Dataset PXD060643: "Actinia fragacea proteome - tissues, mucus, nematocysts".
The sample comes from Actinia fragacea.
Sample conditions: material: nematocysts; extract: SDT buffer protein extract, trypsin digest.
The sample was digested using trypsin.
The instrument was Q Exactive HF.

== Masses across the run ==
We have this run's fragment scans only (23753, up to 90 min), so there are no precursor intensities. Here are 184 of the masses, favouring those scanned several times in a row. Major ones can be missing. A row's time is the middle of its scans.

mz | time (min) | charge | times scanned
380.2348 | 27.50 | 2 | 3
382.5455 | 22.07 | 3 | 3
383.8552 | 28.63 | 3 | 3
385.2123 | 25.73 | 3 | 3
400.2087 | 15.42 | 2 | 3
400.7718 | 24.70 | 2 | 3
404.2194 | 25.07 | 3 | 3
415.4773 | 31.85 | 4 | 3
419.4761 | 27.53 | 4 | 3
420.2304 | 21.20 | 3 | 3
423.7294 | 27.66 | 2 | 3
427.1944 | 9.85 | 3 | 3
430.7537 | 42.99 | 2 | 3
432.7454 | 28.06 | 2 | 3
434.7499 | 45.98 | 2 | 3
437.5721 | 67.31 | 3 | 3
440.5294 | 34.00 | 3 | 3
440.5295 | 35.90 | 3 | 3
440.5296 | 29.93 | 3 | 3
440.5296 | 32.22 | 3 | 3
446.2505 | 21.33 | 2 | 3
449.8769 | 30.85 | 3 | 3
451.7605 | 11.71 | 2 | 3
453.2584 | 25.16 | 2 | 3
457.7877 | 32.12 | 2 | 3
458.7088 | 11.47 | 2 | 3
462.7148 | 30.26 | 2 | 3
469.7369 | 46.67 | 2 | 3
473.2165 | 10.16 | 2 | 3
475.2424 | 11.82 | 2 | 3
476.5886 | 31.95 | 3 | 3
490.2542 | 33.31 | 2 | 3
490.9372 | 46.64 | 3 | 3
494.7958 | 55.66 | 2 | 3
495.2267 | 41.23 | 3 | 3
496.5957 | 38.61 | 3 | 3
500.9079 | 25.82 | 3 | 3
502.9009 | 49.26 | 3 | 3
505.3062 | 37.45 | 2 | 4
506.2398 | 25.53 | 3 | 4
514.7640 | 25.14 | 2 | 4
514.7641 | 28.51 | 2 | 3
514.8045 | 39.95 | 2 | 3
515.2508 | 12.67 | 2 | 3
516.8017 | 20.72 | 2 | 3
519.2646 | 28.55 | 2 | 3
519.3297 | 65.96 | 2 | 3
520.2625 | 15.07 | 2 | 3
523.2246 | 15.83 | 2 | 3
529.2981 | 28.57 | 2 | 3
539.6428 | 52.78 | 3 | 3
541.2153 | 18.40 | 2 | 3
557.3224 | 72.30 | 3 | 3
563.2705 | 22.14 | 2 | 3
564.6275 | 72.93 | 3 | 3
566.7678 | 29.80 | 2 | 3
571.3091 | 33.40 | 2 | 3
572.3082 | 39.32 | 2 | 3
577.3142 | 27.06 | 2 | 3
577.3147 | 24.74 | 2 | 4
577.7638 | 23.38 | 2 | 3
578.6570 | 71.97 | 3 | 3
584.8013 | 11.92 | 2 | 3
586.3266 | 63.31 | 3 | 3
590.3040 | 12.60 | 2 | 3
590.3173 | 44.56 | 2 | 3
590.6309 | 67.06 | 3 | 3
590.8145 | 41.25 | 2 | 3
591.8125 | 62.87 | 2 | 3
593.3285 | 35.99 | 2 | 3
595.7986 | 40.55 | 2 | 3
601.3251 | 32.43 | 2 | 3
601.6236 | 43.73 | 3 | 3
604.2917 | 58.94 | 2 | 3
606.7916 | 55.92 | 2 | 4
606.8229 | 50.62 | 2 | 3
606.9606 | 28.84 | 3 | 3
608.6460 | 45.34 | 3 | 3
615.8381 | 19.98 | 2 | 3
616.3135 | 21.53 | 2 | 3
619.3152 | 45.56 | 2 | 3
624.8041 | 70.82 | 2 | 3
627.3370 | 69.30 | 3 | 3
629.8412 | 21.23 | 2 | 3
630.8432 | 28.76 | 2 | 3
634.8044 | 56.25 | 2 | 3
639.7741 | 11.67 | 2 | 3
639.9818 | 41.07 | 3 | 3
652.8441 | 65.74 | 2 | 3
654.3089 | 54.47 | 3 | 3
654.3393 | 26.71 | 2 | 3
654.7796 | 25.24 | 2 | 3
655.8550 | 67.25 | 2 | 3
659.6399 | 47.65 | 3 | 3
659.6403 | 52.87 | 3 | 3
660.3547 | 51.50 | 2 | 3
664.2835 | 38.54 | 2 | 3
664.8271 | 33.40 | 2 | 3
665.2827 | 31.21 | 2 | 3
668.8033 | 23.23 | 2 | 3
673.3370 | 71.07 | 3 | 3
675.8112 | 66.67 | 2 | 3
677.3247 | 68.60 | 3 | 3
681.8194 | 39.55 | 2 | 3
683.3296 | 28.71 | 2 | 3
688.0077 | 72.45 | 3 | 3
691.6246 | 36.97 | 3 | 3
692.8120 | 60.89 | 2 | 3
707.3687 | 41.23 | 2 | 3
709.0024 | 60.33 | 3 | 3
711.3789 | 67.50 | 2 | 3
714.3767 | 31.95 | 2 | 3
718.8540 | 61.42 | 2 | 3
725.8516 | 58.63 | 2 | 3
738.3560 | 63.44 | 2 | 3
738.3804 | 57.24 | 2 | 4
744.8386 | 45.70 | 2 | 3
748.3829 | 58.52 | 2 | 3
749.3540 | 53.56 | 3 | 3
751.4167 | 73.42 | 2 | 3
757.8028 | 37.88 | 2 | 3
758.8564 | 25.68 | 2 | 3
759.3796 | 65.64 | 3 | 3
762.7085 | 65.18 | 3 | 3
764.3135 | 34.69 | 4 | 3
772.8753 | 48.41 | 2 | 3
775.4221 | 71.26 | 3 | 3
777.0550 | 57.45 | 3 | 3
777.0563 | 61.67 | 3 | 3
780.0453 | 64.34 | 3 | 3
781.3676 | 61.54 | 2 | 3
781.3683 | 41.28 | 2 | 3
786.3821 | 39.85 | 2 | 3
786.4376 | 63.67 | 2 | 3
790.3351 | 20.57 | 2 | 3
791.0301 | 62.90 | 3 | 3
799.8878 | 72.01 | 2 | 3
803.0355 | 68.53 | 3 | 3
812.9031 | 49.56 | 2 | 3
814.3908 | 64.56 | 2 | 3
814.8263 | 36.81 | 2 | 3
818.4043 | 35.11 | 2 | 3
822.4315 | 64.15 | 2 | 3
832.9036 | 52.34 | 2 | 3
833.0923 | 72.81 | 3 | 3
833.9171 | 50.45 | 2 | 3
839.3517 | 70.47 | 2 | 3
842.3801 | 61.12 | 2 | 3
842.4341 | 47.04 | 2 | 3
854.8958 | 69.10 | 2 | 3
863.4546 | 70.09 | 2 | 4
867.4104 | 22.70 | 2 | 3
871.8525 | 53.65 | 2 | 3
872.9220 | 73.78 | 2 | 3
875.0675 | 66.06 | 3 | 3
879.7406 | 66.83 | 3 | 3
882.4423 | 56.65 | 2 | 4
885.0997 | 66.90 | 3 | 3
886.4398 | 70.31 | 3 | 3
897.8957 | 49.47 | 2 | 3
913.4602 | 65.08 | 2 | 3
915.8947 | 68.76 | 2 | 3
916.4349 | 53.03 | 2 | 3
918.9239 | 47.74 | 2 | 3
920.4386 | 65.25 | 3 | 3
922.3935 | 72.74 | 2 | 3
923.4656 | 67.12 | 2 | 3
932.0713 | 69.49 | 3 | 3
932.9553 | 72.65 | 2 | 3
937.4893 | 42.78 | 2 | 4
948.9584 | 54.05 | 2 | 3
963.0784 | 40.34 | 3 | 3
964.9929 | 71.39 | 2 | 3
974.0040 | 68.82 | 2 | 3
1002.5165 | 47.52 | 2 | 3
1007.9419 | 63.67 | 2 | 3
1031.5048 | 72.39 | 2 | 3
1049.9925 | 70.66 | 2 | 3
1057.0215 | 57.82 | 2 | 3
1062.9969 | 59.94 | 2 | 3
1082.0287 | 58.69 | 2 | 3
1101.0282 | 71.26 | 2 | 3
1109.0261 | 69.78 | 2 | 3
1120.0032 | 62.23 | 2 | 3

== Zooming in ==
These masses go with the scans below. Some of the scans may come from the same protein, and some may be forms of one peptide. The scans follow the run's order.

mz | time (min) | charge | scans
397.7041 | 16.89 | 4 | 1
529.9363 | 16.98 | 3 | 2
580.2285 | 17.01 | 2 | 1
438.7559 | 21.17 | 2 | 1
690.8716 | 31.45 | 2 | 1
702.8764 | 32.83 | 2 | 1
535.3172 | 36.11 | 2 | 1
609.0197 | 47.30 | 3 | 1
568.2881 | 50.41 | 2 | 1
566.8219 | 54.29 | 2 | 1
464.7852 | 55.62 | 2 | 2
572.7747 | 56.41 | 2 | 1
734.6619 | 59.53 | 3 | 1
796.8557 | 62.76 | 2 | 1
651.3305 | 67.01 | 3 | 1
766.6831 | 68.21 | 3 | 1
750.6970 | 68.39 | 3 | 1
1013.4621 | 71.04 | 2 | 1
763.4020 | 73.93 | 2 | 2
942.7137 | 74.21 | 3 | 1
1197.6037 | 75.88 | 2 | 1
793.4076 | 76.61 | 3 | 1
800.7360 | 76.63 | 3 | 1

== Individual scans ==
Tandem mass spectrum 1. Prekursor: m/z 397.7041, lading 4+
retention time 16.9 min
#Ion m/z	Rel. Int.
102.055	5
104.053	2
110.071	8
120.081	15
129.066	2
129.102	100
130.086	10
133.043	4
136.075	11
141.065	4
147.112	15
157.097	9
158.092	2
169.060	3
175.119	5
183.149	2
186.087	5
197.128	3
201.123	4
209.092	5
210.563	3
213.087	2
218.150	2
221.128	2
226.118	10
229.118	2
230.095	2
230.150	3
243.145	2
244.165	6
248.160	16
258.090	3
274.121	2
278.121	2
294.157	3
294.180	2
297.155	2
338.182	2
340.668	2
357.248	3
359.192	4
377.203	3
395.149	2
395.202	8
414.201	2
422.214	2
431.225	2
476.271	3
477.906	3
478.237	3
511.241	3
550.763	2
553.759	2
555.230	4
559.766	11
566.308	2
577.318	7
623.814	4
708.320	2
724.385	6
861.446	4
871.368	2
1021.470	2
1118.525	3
Proposed peptide: GVANKPC[Carbamidomethyl]HFTVETK
ID confidence: 99%
Protein: Filamin-A-like (LOC116305872, A0A6P8IWE9, Actinia tenebrosa)
Marked peaks:
a2: 129.102
y2: 248.160
immonium F: 120.081
y1: 147.112
y9^2+: 559.766
y1-NH3: 130.086
b2: 157.097
immonium H: 110.071
y5: 577.318
y6: 724.385
immonium E: 102.055
AN internal: 186.087
immonium C(cam): 133.043
y3-H2O: 359.192
y7: 861.446
y10^2+: 623.814
TV internal: 201.123
PC[Carbamidomethyl] internal: 258.090
y12^3+ M+1: 478.237
y9: 1118.525
y2-H2O: 230.150
y12^3+: 477.906
y3: 377.203
y4: 476.271
y8^2+: 511.241
PC[Carbamidomethyl]-CO internal: 230.095
NK internal: 243.145
y8: 1021.470
y7^2+: 431.225
AN-CO internal: 158.092
VE internal: 229.118
PC[Carbamidomethyl]H internal: 395.149
y9-H2O^2+: 550.763

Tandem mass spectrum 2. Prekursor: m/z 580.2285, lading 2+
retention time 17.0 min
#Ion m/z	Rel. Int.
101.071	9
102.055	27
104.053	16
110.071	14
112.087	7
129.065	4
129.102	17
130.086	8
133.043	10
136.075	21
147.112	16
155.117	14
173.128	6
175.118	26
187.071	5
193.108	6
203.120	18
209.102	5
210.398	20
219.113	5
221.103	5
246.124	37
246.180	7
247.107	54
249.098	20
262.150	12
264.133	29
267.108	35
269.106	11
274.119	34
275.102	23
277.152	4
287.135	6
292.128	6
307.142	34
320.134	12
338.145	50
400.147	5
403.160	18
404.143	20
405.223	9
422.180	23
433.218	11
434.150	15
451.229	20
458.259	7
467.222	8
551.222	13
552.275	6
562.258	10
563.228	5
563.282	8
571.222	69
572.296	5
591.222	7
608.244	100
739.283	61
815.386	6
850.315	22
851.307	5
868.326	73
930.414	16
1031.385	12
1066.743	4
Proposed peptide: QYEMGEC[Carbamidomethyl]SR
ID confidence: 99%
Protein: Splicing factor U2AF 26 kDa subunit-like isoform X2 (LOC116298240, A0A6P8IC39, Actinia tenebrosa)
Marked peaks:
y5: 608.244
y7: 868.326
precursor-H2O^2+: 571.222
y6: 739.283
y4-H2O^2+: 267.108
b2-H2O: 274.119
a2: 264.133
immonium E: 102.055
y1: 175.118
b2-NH3: 275.102
y3: 422.180
y7-H2O: 850.315
immonium Y: 136.075
b3-NH3: 404.143
b3-H2O: 403.160
immonium M: 104.053
y4: 551.222
y2: 262.150
y8: 1031.385
immonium C(cam): 133.043
a1: 101.071
b5-H2O: 591.222
immonium R-NH3: 112.087
b2: 292.128
y7-NH3: 851.307
GE internal: 187.071

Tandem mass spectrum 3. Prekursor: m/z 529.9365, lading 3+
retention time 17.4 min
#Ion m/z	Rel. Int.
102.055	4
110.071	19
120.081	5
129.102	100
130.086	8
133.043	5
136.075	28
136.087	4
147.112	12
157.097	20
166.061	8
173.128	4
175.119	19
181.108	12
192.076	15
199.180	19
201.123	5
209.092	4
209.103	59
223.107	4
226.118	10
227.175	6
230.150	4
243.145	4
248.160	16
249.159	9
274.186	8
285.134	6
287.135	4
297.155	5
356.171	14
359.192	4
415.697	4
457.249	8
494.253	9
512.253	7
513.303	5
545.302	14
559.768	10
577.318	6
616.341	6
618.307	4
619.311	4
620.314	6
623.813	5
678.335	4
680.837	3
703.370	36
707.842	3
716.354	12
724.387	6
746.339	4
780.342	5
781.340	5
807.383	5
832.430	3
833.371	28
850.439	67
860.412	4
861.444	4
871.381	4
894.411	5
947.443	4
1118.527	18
Same neutral mass as scan 1, at another charge and at about the same time. Recurring here: that scan's y1, y2, y5, y6, y7, y9, y9^2+ and y10^2+.
Proposed peptide: GVANKPC[Carbamidomethyl]HFTVETK
ID confidence: 99%
Protein: Filamin-A-like (LOC116305872, A0A6P8IWE9, Actinia tenebrosa)
Marked peaks:
a2: 129.102
b2: 157.097
immonium H: 110.071
y9: 1118.527
y2: 248.160
y12^2+: 716.354
y1: 147.112
y9^2+: 559.768
y1-NH3: 130.086
y5: 577.318
y6: 724.387
immonium F: 120.081
y10^2+: 623.813
immonium C(cam): 133.043
y7: 861.444
y3-H2O: 359.192
y2-H2O: 230.150
immonium E: 102.055
y11^2+: 680.837
y12-NH3^2+: 707.842
Likely co-fragmented peptide: AHFSAPSSVR (2+, m/z 529.77): y1 175.119, b2 209.103, y2 274.186, b3 356.171, y5 545.302, y6 616.341, y7 703.370, y8 850.439

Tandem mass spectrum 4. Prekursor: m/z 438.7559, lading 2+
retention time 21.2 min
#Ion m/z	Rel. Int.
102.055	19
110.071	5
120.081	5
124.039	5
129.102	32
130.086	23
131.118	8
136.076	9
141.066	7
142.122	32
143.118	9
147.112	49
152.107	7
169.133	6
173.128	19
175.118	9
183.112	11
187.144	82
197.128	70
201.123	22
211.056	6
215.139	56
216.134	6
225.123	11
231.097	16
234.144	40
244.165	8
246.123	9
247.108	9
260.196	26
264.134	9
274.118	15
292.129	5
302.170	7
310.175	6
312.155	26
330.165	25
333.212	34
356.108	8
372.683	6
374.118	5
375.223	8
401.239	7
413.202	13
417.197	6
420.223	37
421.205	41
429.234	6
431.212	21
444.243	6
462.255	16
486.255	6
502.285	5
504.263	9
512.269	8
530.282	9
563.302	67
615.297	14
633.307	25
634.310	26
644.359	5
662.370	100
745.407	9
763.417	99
Proposed peptide: ITVTEVSK
ID confidence: 99%
Protein: Filamin-A-like (LOC116305872, A0A6P8IWE9, Actinia tenebrosa)
Marked peaks:
y6: 662.370
y7: 763.417
a2: 187.144
b2-H2O: 197.128
y5: 563.302
b2: 215.139
y1: 147.112
y2: 234.144
y3: 333.212
y1-H2O: 129.102
VTE-H2O internal: 312.155
VTE internal: 330.165
y1-NH3: 130.086
TV internal: 201.123
TVTE internal: 431.212
TV-CO internal: 173.128
immonium E: 102.055
y4: 462.255
TE internal: 231.097
TV-H2O internal: 183.112
y7-H2O: 745.407
TVT internal: 302.170
TEVS internal: 417.197
VTEV internal: 429.234
y2-H2O: 216.134
y4-H2O: 444.243
y6-H2O: 644.359

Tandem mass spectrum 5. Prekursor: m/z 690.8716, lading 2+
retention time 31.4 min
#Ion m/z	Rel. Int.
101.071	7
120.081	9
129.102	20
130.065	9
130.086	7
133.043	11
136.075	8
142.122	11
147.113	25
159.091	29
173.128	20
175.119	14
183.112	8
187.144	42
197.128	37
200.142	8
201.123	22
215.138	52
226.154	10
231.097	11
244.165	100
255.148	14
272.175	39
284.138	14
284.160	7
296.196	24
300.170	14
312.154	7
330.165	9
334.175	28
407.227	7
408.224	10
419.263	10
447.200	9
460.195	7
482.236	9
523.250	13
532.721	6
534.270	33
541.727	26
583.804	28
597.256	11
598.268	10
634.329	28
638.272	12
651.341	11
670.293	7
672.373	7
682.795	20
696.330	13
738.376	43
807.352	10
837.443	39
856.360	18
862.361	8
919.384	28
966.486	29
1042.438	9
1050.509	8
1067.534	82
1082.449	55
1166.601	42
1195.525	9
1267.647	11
Compared with scan 4, the neutral mass is about 504.23 Da heavier. Shared peaks include that scan's b2 and y1. Shifted by that mass: scan 4's y2 to 738.376 (y6 here), y3 to 837.443 (y7 here), y4 to 966.486 (y8 here), y5 to 1067.534 (y9 here), y6 to 1166.601 (y10 here).
Proposed peptide: ITVTEVSKDNFK
ID confidence: 99%
Protein: Filamin-A-like (LOC116305872, A0A6P8IWE9, Actinia tenebrosa)
Marked peaks:
y9: 1067.534
b2: 215.138
y6: 738.376
a2: 187.144
y10: 1166.601
y7: 837.443
b2-H2O: 197.128
y9^2+: 534.270
y8: 966.486
y11^2+: 634.329
y10^2+: 583.804
y1: 147.113
b3-H2O: 296.196
TV internal: 201.123
y1-H2O: 129.102
TV-CO internal: 173.128
y4: 523.250
TE internal: 231.097
y5: 651.341
y11: 1267.647
y3: 408.224
immonium F: 120.081
VTE internal: 330.165
y9-NH3: 1050.509
TV-H2O internal: 183.112
y1-NH3: 130.086
VTE-H2O internal: 312.154

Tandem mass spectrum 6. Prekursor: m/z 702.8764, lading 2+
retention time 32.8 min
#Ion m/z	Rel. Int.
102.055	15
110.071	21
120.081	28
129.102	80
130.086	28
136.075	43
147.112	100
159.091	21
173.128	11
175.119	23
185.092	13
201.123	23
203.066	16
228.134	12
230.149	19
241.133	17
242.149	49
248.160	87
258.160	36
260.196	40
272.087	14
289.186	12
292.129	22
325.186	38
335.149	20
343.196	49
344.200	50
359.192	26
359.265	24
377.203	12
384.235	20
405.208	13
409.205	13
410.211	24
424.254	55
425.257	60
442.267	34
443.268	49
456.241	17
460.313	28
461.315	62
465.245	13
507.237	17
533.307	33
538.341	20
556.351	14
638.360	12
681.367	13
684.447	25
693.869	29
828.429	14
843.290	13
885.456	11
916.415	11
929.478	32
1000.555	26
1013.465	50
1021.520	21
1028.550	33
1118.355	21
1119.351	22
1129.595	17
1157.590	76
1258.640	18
Proposed peptide: INRPAEFTVETK
ID confidence: 99%
Protein: Filamin-A-like (LOC116305872, A0A6P8IWE9, Actinia tenebrosa)
Marked peaks:
y1: 147.112
y2: 248.160
y1-H2O: 129.102
b10: 1157.590
b9: 1028.550
b8: 929.478
precursor-H2O^2+: 693.869
y1-NH3: 130.086
immonium F: 120.081
a9: 1000.555
y3-H2O: 359.192
y9: 1021.520
b3: 384.235
y2-H2O: 230.149
b11: 1258.640
a10: 1129.595
b8-H2O^2+: 456.241
immonium E: 102.055
b7: 828.429
b8^2+: 465.245
b6: 681.367
b2: 228.134
y3: 377.203

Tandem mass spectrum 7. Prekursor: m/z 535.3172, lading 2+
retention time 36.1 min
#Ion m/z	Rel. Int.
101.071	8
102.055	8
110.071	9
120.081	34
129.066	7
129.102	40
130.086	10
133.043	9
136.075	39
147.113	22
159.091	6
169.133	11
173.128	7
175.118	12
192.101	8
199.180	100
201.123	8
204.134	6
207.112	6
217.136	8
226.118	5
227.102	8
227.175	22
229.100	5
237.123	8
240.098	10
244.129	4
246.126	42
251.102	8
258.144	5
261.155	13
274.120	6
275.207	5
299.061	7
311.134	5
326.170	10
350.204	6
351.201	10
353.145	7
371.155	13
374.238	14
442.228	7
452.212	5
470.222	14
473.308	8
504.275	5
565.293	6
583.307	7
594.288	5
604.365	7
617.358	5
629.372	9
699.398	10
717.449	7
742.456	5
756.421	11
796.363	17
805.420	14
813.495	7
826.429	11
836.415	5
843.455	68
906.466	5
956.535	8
Proposed peptide: IISGPEVLNK
ID confidence: 99%
Protein: Vesicle-fusing ATPase (LOC116306047, A0A6P8IX45, Actinia tenebrosa)
Marked peaks:
a2: 199.180
y8: 843.455
y1-H2O: 129.102
b2: 227.175
y1: 147.113
y3: 374.238
y2: 261.155
SGPE internal: 371.155
y7: 756.421
y8-NH3: 826.429
y6: 699.398
PEV internal: 326.170
y1-NH3: 130.086
y9: 956.535
immonium E: 102.055
y4: 473.308
y6^2+: 350.204
ISG internal: 258.144
y2-NH3: 244.129

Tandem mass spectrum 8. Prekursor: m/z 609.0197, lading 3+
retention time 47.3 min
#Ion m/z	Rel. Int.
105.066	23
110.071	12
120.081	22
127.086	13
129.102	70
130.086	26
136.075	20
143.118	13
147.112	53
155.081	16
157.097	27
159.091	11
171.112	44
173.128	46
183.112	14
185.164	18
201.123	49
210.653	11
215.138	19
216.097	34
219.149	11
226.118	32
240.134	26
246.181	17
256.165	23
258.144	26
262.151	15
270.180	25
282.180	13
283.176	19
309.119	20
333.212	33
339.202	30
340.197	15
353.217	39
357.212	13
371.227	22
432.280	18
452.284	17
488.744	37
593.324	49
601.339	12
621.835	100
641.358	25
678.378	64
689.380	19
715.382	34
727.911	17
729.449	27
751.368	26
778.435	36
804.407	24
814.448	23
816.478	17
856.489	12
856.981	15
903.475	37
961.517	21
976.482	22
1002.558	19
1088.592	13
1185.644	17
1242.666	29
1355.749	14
Proposed peptide: LGVTVIGPGKVDQEVSVK
ID confidence: 99%
Protein: Filamin-A-like (LOC116305872, A0A6P8IWE9, Actinia tenebrosa)
Marked peaks:
y12^2+: 621.835
y1-H2O: 129.102
y13^2+: 678.378
y1: 147.112
y11^2+: 593.324
VT internal: 201.123
VT-CO internal: 173.128
b2: 171.112
b4-H2O: 353.217
y8: 903.475
y15^2+: 778.435
y3: 333.212
y12: 1242.666
GV internal: 157.097
y1-NH3: 130.086
GVT-H2O internal: 240.134
GVT internal: 258.144
b3: 270.180
y7: 804.407
b4: 371.227
y6: 689.380
PGK internal: 283.176
y4: 432.280
y14^2+: 727.911
y2: 246.181
y11: 1185.644
b5-H2O: 452.284
GP internal: 155.081
GPGK internal: 340.197
y13: 1355.749
VT-H2O internal: 183.112
a2: 143.118
GP-CO internal: 127.086
GVTV internal: 357.212
y10: 1088.592

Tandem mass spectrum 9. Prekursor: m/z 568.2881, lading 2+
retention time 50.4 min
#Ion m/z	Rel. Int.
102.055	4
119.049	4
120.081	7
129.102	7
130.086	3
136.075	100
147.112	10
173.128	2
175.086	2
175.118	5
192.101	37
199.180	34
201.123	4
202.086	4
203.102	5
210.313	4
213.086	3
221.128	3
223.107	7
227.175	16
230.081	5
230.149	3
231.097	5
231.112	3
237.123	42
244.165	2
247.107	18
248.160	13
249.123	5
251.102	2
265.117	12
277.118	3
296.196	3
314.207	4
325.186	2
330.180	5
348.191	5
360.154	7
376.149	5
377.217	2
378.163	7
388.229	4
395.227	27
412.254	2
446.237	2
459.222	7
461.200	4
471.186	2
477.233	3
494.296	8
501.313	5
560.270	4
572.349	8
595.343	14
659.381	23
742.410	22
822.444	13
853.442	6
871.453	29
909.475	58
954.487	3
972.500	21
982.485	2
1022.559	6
Proposed peptide: no peptide assigned

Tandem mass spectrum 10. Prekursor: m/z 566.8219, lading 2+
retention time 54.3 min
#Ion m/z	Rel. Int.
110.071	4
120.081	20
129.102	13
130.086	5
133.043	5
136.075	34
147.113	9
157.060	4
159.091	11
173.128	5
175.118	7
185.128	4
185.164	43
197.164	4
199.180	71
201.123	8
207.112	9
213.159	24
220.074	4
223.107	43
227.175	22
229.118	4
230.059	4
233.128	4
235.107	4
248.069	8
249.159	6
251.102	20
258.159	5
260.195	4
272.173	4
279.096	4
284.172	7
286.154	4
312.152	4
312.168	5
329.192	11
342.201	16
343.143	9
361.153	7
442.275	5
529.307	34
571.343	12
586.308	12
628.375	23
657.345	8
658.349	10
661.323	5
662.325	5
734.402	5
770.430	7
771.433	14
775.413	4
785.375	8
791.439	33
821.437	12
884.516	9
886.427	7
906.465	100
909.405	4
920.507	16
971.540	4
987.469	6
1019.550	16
Proposed peptide: LLDYVSIGPR
ID confidence: 99%
Protein: Vesicle-fusing ATPase (LOC116306047, A0A6P8IX45, Actinia tenebrosa)
Marked peaks:
y8: 906.465
a2: 199.180
y5: 529.307
immonium Y: 136.075
y7: 791.439
y6: 628.375
b2: 227.175
DY-CO internal: 251.102
b3: 342.201
y9: 1019.550
y3: 329.192
SI internal: 201.123
y1: 175.118
y4: 442.275
SI-CO internal: 173.128
y3-NH3: 312.168
DY internal: 279.096
LD internal: 229.118
y2: 272.173
Likely co-fragmented peptide: C[Carbamidomethyl]SILAPWGAR (2+, m/z 565.79): b2 248.069, b3 361.153, y5 586.308, y6 657.345, y7 770.430

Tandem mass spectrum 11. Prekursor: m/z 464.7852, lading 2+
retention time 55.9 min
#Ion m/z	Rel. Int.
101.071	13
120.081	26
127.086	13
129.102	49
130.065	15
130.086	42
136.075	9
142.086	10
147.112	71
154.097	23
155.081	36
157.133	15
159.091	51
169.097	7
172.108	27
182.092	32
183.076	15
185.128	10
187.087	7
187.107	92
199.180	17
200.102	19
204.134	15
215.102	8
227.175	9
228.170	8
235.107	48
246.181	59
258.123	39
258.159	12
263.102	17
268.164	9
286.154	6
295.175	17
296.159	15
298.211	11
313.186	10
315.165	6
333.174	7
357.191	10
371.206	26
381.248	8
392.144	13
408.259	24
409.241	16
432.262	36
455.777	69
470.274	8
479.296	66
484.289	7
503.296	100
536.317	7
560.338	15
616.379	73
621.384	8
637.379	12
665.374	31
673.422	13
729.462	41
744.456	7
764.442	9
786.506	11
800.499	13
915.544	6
Proposed peptide: QALLAWVK
ID confidence: 99%
Protein: Filamin-A-like (LOC116305872, A0A6P8IWE9, Actinia tenebrosa)
Marked peaks:
y4: 503.296
y5: 616.379
y1: 147.112
precursor-H2O^2+: 455.777
b5-H2O: 479.296
y2: 246.181
immonium W: 159.091
y1-H2O: 129.102
y1-NH3: 130.086
y6: 729.462
AW internal: 258.123
y3: 432.262
b2-H2O: 182.092
b6-H2O: 665.374
a2: 172.108
LAW internal: 371.206
b4-H2O: 408.259
b2: 200.102
LL-CO internal: 199.180
b3-H2O: 295.175
b4-NH3: 409.241
b3-NH3: 296.159
AL-CO internal: 157.133
b2-NH3: 183.076
a1: 101.071
y7: 800.499
WV-CO internal: 258.159
ALL internal: 298.211
AL internal: 185.128
AWV internal: 357.191
b3: 313.186
LL internal: 227.175
b7-H2O: 764.442
LAWV internal: 470.274
y2-H2O: 228.170
LLAW internal: 484.289
WV internal: 286.154

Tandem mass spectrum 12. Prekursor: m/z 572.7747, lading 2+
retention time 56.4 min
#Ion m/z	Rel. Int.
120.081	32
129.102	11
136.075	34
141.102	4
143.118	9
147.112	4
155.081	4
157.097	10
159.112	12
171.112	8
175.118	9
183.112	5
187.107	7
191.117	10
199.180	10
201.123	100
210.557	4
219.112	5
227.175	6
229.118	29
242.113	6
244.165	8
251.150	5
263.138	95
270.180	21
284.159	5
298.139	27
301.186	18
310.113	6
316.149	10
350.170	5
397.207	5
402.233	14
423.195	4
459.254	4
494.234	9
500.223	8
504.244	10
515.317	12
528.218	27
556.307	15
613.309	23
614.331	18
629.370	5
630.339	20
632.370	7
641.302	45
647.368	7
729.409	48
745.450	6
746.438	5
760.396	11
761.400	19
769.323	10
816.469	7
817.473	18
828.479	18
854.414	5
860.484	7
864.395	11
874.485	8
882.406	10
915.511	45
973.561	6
Proposed peptide: FAGDHIPGSPF
ID confidence: 99%
Protein: Filamin-A-like (LOC116305872, A0A6P8IWE9, Actinia tenebrosa)
Marked peaks:
y2: 263.138
b6: 641.302
immonium F: 120.081
b5: 528.218
a6: 613.309
b9-H2O: 864.395
b9: 882.406
a2: 191.117
y5: 504.244
a5: 500.223
GDH internal: 310.113
PGS internal: 242.113
a9: 854.414
y3: 350.170
b2: 219.112
GDHI internal: 423.195

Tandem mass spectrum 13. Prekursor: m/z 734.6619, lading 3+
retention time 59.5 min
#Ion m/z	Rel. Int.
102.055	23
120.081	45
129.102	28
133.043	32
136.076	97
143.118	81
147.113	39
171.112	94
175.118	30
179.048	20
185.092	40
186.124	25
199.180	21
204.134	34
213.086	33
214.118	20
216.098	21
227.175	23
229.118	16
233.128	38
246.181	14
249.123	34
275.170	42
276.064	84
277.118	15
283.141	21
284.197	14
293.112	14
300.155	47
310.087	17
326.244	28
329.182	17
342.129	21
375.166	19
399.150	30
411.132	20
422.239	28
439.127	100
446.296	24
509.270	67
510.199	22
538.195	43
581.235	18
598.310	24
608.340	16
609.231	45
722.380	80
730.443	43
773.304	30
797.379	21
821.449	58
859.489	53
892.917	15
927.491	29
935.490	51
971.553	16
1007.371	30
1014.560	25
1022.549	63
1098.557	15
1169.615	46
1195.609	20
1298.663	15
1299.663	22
Proposed peptide: C[Carbamidomethyl]DYVAPDEGPYNVNVSFAGK
ID confidence: 99%
Protein: Filamin-A-like (LOC116305872, A0A6P8IWE9, Actinia tenebrosa)
Marked peaks:
b3: 439.127
immonium Y: 136.076
VA internal: 171.112
b2: 276.064
VA-CO internal: 143.118
y7: 722.380
y5: 509.270
y8: 821.449
y9: 935.490
b5: 609.231
immonium F: 120.081
b4: 538.195
y3: 275.170
PD-CO internal: 185.092
y1: 147.113
y2: 204.134
PD internal: 213.086
a1: 133.043
PDEG internal: 399.150
b9: 1007.371
y1-H2O: 129.102
y4: 422.239
y2-H2O: 186.124
y11^2+: 598.310
immonium E: 102.055
a4: 510.199
PDE internal: 342.129
y15^2+: 797.379
NV internal: 214.118
a3: 411.132
y11: 1195.609
PYN internal: 375.166
a5: 581.235
y6: 608.340
y10: 1098.557

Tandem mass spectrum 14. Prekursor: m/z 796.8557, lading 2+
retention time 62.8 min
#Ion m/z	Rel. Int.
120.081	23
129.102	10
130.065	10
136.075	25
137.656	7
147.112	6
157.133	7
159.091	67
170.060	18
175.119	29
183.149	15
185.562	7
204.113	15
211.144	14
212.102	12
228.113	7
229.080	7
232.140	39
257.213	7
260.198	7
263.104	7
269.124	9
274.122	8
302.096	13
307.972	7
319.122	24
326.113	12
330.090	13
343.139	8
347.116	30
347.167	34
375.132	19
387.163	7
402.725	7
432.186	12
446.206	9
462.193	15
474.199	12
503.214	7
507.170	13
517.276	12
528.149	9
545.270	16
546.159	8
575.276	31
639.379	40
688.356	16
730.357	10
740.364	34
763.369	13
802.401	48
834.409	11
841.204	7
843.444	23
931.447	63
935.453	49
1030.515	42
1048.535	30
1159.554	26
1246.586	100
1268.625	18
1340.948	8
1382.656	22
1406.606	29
Proposed peptide: WC[Carbamidomethyl]SEVENILDDGR
ID confidence: 99%
Protein: Vesicle-fusing ATPase (LOC116306047, A0A6P8IX45, Actinia tenebrosa)
Marked peaks:
y11: 1246.586
immonium W: 159.091
y8: 931.447
y7: 802.401
y9: 1030.515
y2: 232.140
y3: 347.167
y5: 575.276
b2: 347.116
y1: 175.119
y12: 1406.606
y10: 1159.554
a2: 319.122
y6: 688.356
y4: 462.193

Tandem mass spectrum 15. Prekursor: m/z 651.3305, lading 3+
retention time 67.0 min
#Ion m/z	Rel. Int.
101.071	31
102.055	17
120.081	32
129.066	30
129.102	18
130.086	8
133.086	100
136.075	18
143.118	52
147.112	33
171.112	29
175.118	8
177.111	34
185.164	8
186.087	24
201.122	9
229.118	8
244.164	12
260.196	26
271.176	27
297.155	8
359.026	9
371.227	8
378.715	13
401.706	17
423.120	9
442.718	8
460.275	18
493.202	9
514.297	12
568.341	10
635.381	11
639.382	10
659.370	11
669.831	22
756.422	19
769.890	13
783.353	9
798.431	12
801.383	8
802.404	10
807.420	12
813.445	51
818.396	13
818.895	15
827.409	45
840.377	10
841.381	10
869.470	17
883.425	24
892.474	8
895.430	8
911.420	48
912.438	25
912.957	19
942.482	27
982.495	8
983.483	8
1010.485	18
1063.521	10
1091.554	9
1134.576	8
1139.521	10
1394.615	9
Proposed peptide: unassigned

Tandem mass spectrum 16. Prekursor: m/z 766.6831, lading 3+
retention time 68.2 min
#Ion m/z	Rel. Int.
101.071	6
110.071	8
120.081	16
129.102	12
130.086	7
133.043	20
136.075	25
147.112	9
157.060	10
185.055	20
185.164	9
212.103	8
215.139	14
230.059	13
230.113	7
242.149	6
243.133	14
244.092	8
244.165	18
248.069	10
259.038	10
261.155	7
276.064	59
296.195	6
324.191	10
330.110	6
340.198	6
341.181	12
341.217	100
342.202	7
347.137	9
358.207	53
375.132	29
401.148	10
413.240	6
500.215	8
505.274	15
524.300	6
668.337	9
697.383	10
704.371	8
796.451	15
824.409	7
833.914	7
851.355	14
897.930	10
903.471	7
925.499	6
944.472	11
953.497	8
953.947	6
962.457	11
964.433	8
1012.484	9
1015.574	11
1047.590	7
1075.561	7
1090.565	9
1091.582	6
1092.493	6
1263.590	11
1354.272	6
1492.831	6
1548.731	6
Proposed peptide: no reliable match

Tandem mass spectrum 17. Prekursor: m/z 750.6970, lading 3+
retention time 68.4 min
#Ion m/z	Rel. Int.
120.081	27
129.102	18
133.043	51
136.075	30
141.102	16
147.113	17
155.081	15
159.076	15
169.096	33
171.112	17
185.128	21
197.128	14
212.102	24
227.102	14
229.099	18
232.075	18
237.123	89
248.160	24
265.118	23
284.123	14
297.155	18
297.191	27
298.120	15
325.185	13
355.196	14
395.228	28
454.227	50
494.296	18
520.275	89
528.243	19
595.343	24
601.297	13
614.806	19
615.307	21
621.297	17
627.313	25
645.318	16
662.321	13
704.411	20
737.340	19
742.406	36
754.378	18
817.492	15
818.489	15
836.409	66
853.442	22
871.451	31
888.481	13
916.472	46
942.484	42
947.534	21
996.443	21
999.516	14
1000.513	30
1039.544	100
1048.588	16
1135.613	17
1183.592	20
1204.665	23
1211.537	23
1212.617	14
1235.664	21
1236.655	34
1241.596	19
Proposed peptide: GPGLEPEGVC[Carbamidomethyl]AGSPAEFTVFTK
ID confidence: 99%
Protein: Filamin-A-like (LOC116305872, A0A6P8IWE9, Actinia tenebrosa)
Marked peaks:
y9: 1039.544
y9^2+: 520.275
b9: 836.409
immonium C(cam): 133.043
b5: 454.227
y8: 942.484
y6: 742.406
PA internal: 169.096
y7: 871.451
y3: 395.228
immonium F: 120.081
a4: 297.191
y5: 595.343
b3: 212.102
y2: 248.160
b13: 1211.537
y7-H2O: 853.442
b10: 996.443
y11: 1183.592
b8: 737.340
C[Carbamidomethyl]A internal: 232.075
y1-H2O: 129.102
y4: 494.296
y1: 147.113
GL internal: 171.112
PA-CO internal: 141.102
PAEFTV internal: 645.318
b2: 155.081
EP internal: 227.102
PEG internal: 284.123
b7-H2O: 662.321
b4: 325.185

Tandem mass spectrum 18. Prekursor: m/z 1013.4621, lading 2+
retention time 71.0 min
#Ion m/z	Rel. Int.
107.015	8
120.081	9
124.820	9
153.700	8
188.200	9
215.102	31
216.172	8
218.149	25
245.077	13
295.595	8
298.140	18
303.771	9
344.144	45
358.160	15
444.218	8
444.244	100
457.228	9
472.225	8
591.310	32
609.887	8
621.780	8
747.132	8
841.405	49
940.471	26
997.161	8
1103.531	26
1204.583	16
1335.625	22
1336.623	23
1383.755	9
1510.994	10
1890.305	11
Proposed peptide: VDELSM[Oxidation]MTYVSYFPEAK
ID confidence: 98%
Protein: Filamin-A-like (LOC116305872, A0A6P8IWE9, Actinia tenebrosa)
Marked peaks:
y4: 444.244
y7: 841.405
b3: 344.144
y5: 591.310
b2: 215.102
y9: 1103.531
y8: 940.471
y2: 218.149
y11 M+1: 1336.623
y11: 1335.625
PEA internal: 298.140
y10: 1204.583
DEL internal: 358.160
DE internal: 245.077
immonium F: 120.081
b4: 457.228

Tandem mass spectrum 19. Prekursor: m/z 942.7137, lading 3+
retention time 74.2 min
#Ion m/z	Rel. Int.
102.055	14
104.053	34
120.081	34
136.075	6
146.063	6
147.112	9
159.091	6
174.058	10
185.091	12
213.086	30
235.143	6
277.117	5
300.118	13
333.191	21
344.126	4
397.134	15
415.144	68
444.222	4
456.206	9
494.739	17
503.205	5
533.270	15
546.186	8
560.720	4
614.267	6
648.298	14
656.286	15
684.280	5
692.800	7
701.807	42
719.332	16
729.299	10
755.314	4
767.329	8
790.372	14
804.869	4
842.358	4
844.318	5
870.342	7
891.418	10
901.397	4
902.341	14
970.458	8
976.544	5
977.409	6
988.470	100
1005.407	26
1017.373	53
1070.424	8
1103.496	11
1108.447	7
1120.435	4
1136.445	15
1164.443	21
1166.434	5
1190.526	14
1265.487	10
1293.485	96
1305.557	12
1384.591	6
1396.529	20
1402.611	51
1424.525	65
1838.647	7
Proposed peptide: [Acetyl]-MDPNRMDDFEMPDSDPTAADAEWK
ID confidence: 99%
Protein: Filamin-A-like (LOC116305872, A0A6P8IWE9, Actinia tenebrosa)
Marked peaks:
y9: 988.470
b10: 1293.485
PDSD internal: 415.144
b11: 1424.525
b8: 1017.373
y13: 1402.611
y13^2+: 701.807
immonium M: 104.053
immonium F: 120.081
DP internal: 213.086
b9: 1164.443
y2: 333.191
a11: 1396.529
y9^2+: 494.739
y6: 719.332
y4: 533.270
a9: 1136.445
b5: 656.286
y11: 1190.526
b7: 902.341
immonium E: 102.055
y5: 648.298
y7: 790.372
PDS internal: 300.118
y12: 1305.557
DP-CO internal: 185.091
y10: 1103.496
y8: 891.418
PNRMDD internal: 729.299
a10: 1265.487
b1: 174.058
y1: 147.112
PTAAD internal: 456.206
y14^2+: 767.329
y9-H2O: 970.458
b15: 1838.647
y13-H2O^2+: 692.800
PNRMD internal: 614.267
immonium W: 159.091
a1: 146.063
y13-H2O: 1384.591
FE internal: 277.117
y3-H2O: 444.222
MPD internal: 344.126

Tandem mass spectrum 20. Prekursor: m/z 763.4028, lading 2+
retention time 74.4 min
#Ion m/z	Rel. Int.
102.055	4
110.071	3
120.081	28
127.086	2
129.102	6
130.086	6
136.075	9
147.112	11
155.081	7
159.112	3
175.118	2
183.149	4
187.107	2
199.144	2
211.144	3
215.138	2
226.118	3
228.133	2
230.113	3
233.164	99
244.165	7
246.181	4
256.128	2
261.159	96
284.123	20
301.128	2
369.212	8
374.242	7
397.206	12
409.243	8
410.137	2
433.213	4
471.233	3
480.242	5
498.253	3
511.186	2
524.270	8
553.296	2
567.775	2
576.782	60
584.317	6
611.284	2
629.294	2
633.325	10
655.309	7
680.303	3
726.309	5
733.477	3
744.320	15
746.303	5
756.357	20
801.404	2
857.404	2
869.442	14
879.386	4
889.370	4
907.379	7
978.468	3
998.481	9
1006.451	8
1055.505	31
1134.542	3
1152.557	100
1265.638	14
Proposed peptide: FIIPGEITMDYVK
ID confidence: 99%
Protein: Uncharacterized protein LOC116298229 (LOC116298229, A0A6P8I3P0, Actinia tenebrosa)
Marked peaks:
y10: 1152.557
a2: 233.164
b2: 261.159
y10^2+: 576.782
y9: 1055.505
immonium F: 120.081
y6: 756.357
PGE internal: 284.123
y7: 869.442
y11: 1265.638
IPGE internal: 397.206
y1: 147.112
y11^2+: 633.325
immonium Y: 136.075
y8: 998.481
y3: 409.243
y4: 524.270
y5: 655.309
PG internal: 155.081
b3: 374.242
y1-NH3: 130.086
y1-H2O: 129.102
IP-CO internal: 183.149
immonium E: 102.055
y2: 246.181
PGEIT internal: 498.253
IP internal: 211.144
y10-H2O: 1134.542
PG-CO internal: 127.086
TMDY internal: 511.186
y10-H2O^2+: 567.775
MDY internal: 410.137
IT internal: 215.138
PGEITM internal: 629.294

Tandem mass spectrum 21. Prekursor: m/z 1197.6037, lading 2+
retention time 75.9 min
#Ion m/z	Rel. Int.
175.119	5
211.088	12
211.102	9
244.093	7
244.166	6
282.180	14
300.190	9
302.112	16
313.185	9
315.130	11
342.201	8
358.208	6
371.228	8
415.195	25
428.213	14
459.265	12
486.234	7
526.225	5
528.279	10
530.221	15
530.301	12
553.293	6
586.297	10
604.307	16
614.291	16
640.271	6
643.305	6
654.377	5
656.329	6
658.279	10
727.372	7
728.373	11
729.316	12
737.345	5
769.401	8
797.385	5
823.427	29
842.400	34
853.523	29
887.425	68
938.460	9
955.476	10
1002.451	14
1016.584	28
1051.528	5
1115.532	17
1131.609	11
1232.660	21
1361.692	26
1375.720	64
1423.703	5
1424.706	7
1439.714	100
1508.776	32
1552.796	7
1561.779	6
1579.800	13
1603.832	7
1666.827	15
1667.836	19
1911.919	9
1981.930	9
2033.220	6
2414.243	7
Proposed peptide: LAQDWLDIPQVLDPADM[Oxidation]VNPK
ID confidence: 75%
Next best: other (25%)
Protein: Filamin-A-like (LOC116305872, A0A6P8IWE9, Actinia tenebrosa), if the peptide is right
Marked peaks:
y13: 1439.714
y8: 887.425
b12-NH3: 1375.720
b7: 842.400
y8-CH4SO: 823.427
DWL internal: 415.195
y15: 1667.836
y10: 1115.532
DW internal: 302.112
b5: 614.291
y5: 604.307
DWLD internal: 530.221
y9: 1002.451
b4: 428.213
AQD internal: 315.130
WLDI internal: 528.279
b8: 955.476
a5: 586.297
b8-NH3: 938.460
b3: 313.185
LDI internal: 342.201
y14: 1552.796
b6: 727.372
QD internal: 244.093
y15-CH4SO: 1603.832
y3: 358.208
PQVLD internal: 553.293
y2: 244.166

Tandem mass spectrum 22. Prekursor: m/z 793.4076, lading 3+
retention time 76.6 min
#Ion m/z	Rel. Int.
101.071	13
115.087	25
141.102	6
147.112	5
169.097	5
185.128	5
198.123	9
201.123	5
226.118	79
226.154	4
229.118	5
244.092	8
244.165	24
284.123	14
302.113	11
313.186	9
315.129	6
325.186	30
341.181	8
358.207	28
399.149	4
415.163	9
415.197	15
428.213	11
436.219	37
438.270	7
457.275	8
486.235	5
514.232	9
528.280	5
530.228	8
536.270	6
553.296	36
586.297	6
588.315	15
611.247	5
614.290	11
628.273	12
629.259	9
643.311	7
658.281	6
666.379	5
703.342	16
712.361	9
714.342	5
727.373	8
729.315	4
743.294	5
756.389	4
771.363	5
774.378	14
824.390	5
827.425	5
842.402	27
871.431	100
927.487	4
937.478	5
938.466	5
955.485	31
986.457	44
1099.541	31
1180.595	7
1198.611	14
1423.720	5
Proposed peptide: LAQDWLDIPQVLDPADMVNPK
ID confidence: 99%
Protein: Filamin-A-like (LOC116305872, A0A6P8IWE9, Actinia tenebrosa)
Marked peaks:
y8: 871.431
PQ internal: 226.118
y9: 986.457
y8^2+: 436.219
PQVLD internal: 553.296
b8: 955.485
y10: 1099.541
PQV internal: 325.186
y3: 358.207
b7: 842.402
y2: 244.165
y6: 703.342
y5: 588.315
DWL internal: 415.197
y7: 774.378
y11: 1198.611
DPA internal: 284.123
immonium Q: 101.071
PADMVN internal: 628.273
b4: 428.213
DW internal: 302.113
b5: 614.290
PQ-CO internal: 198.123
y13^2+: 712.361
b3: 313.186
PADMV internal: 514.232
PADM internal: 415.163
b6: 727.373
y4: 457.275
QD internal: 244.092
y3-NH3: 341.181
b10: 1180.595
IPQV internal: 438.270
a5: 586.297
AQD internal: 315.129
PA-CO internal: 141.102
LD internal: 229.118
b7-H2O: 824.390
b8-NH3: 938.466
b2: 185.128
WLDI internal: 528.280
y13: 1423.720
b8-H2O: 937.478
PA internal: 169.097
LD-CO internal: 201.123
y1: 147.112
a8: 927.487
DPAD internal: 399.149
y2-H2O: 226.154

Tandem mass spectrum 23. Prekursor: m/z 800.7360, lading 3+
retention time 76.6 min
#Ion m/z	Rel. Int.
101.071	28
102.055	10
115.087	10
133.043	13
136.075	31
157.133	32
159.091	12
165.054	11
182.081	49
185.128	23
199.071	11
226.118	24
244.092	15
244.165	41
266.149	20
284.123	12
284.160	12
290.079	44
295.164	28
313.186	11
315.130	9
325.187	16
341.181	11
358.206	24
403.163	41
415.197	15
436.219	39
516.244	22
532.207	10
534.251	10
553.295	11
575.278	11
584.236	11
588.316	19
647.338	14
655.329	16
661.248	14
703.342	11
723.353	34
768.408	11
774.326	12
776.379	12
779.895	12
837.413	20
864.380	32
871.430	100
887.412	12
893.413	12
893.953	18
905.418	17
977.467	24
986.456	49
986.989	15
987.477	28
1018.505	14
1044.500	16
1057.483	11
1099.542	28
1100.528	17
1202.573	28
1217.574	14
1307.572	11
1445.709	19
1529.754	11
Relative to scan 22, the neutral mass is about 21.99 Da heavier. Recurring here: that scan's y2, y3, y5, y6, y8, y8^2+, y9 and y10. Shifted by that mass: that scan's b7 to 864.380, b8 to 977.467, b10 to 1202.573.
Proposed peptide: LAQDWLDIPQVLDPADMVNPK with a sodium ion in place of a proton (+21.982 Da); the site is not settled
ID confidence: 90%
Protein: Filamin-A-like (LOC116305872, A0A6P8IWE9, Actinia tenebrosa)
Marked peaks:
y8: 871.430
y9: 986.456
y2: 244.165
y8^2+: 436.219
b7: 864.380
a2: 157.133
y10: 1099.542
b10: 1202.573
immonium Q: 101.071
PQ internal: 226.118
b8: 977.467
y3: 358.206
b2: 185.128
y15^2+: 837.413
y5: 588.316
y16^2+: 893.953
y12-NH3^2+: 655.329
y18^2+: 1044.500
PQV internal: 325.187
DWL internal: 415.197
QD internal: 244.092
y17^2+: 986.989
immonium W: 159.091
DPA internal: 284.123
b3: 313.186
b13: 1529.754
PQVLD internal: 553.295
y6: 703.342
y3-NH3: 341.181
AQD internal: 315.130

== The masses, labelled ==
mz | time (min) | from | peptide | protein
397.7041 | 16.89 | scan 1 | GVANKPC[Carbamidomethyl]HFTVETK | Filamin-A-like (A0A6P8IWE9)
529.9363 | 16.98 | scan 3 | GVANKPC[Carbamidomethyl]HFTVETK | Filamin-A-like (A0A6P8IWE9)
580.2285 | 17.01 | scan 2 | QYEMGEC[Carbamidomethyl]SR | Splicing factor U2AF 26 kDa subunit-like isoform X2 (A0A6P8IC39)
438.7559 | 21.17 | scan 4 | ITVTEVSK | Filamin-A-like (A0A6P8IWE9)
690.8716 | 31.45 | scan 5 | ITVTEVSKDNFK | Filamin-A-like (A0A6P8IWE9)
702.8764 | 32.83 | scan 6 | INRPAEFTVETK | Filamin-A-like (A0A6P8IWE9)
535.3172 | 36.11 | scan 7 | IISGPEVLNK | Vesicle-fusing ATPase (A0A6P8IX45)
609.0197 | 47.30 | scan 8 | LGVTVIGPGKVDQEVSVK | Filamin-A-like (A0A6P8IWE9)
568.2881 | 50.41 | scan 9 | unknown | -
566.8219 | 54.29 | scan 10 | LLDYVSIGPR | Vesicle-fusing ATPase (A0A6P8IX45)
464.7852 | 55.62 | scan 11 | QALLAWVK | Filamin-A-like (A0A6P8IWE9)
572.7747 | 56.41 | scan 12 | FAGDHIPGSPF | Filamin-A-like (A0A6P8IWE9)
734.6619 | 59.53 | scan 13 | C[Carbamidomethyl]DYVAPDEGPYNVNVSFAGK | Filamin-A-like (A0A6P8IWE9)
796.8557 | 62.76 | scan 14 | WC[Carbamidomethyl]SEVENILDDGR | Vesicle-fusing ATPase (A0A6P8IX45)
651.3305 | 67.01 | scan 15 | unknown | -
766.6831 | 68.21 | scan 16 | unknown | -
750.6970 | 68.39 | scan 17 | GPGLEPEGVC[Carbamidomethyl]AGSPAEFTVFTK | Filamin-A-like (A0A6P8IWE9)
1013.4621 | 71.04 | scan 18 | VDELSM[Oxidation]MTYVSYFPEAK | Filamin-A-like (A0A6P8IWE9)
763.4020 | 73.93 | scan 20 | FIIPGEITMDYVK | Uncharacterized protein LOC116298229 (A0A6P8I3P0)
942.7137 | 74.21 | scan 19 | [Acetyl]-MDPNRMDDFEMPDSDPTAADAEWK | Filamin-A-like (A0A6P8IWE9)
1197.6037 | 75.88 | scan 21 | LAQDWLDIPQVLDPADM[Oxidation]VNPK (uncertain) | Filamin-A-like (A0A6P8IWE9), if the peptide is right
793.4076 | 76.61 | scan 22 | LAQDWLDIPQVLDPADMVNPK | Filamin-A-like (A0A6P8IWE9)
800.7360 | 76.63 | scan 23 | LAQDWLDIPQVLDPADMVNPK plus a sodium ion in place of a proton (+21.982 Da), site not determined | Filamin-A-like (A0A6P8IWE9)

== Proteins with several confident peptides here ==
- Scans 1, 3, 4, 5, 6, 8, 11, 12, 13, 17, 18, 19, 22 and 23: 12 peptides of Filamin-A-like (LOC116305872, A0A6P8IWE9, Actinia tenebrosa). These scans cover residues 1-24, 153-160, 215-252, 301-318, 573-586, 660-681, 990-1021, 1113-1123 and 1148-1159 of its 2923 residues. Scan 21 may belong here too.
- Scans 7, 10 and 14: 3 peptides of Vesicle-fusing ATPase (LOC116306047, A0A6P8IX45, Actinia tenebrosa). These scans cover residues 282-291, 509-521 and 607-616 of its 740 residues.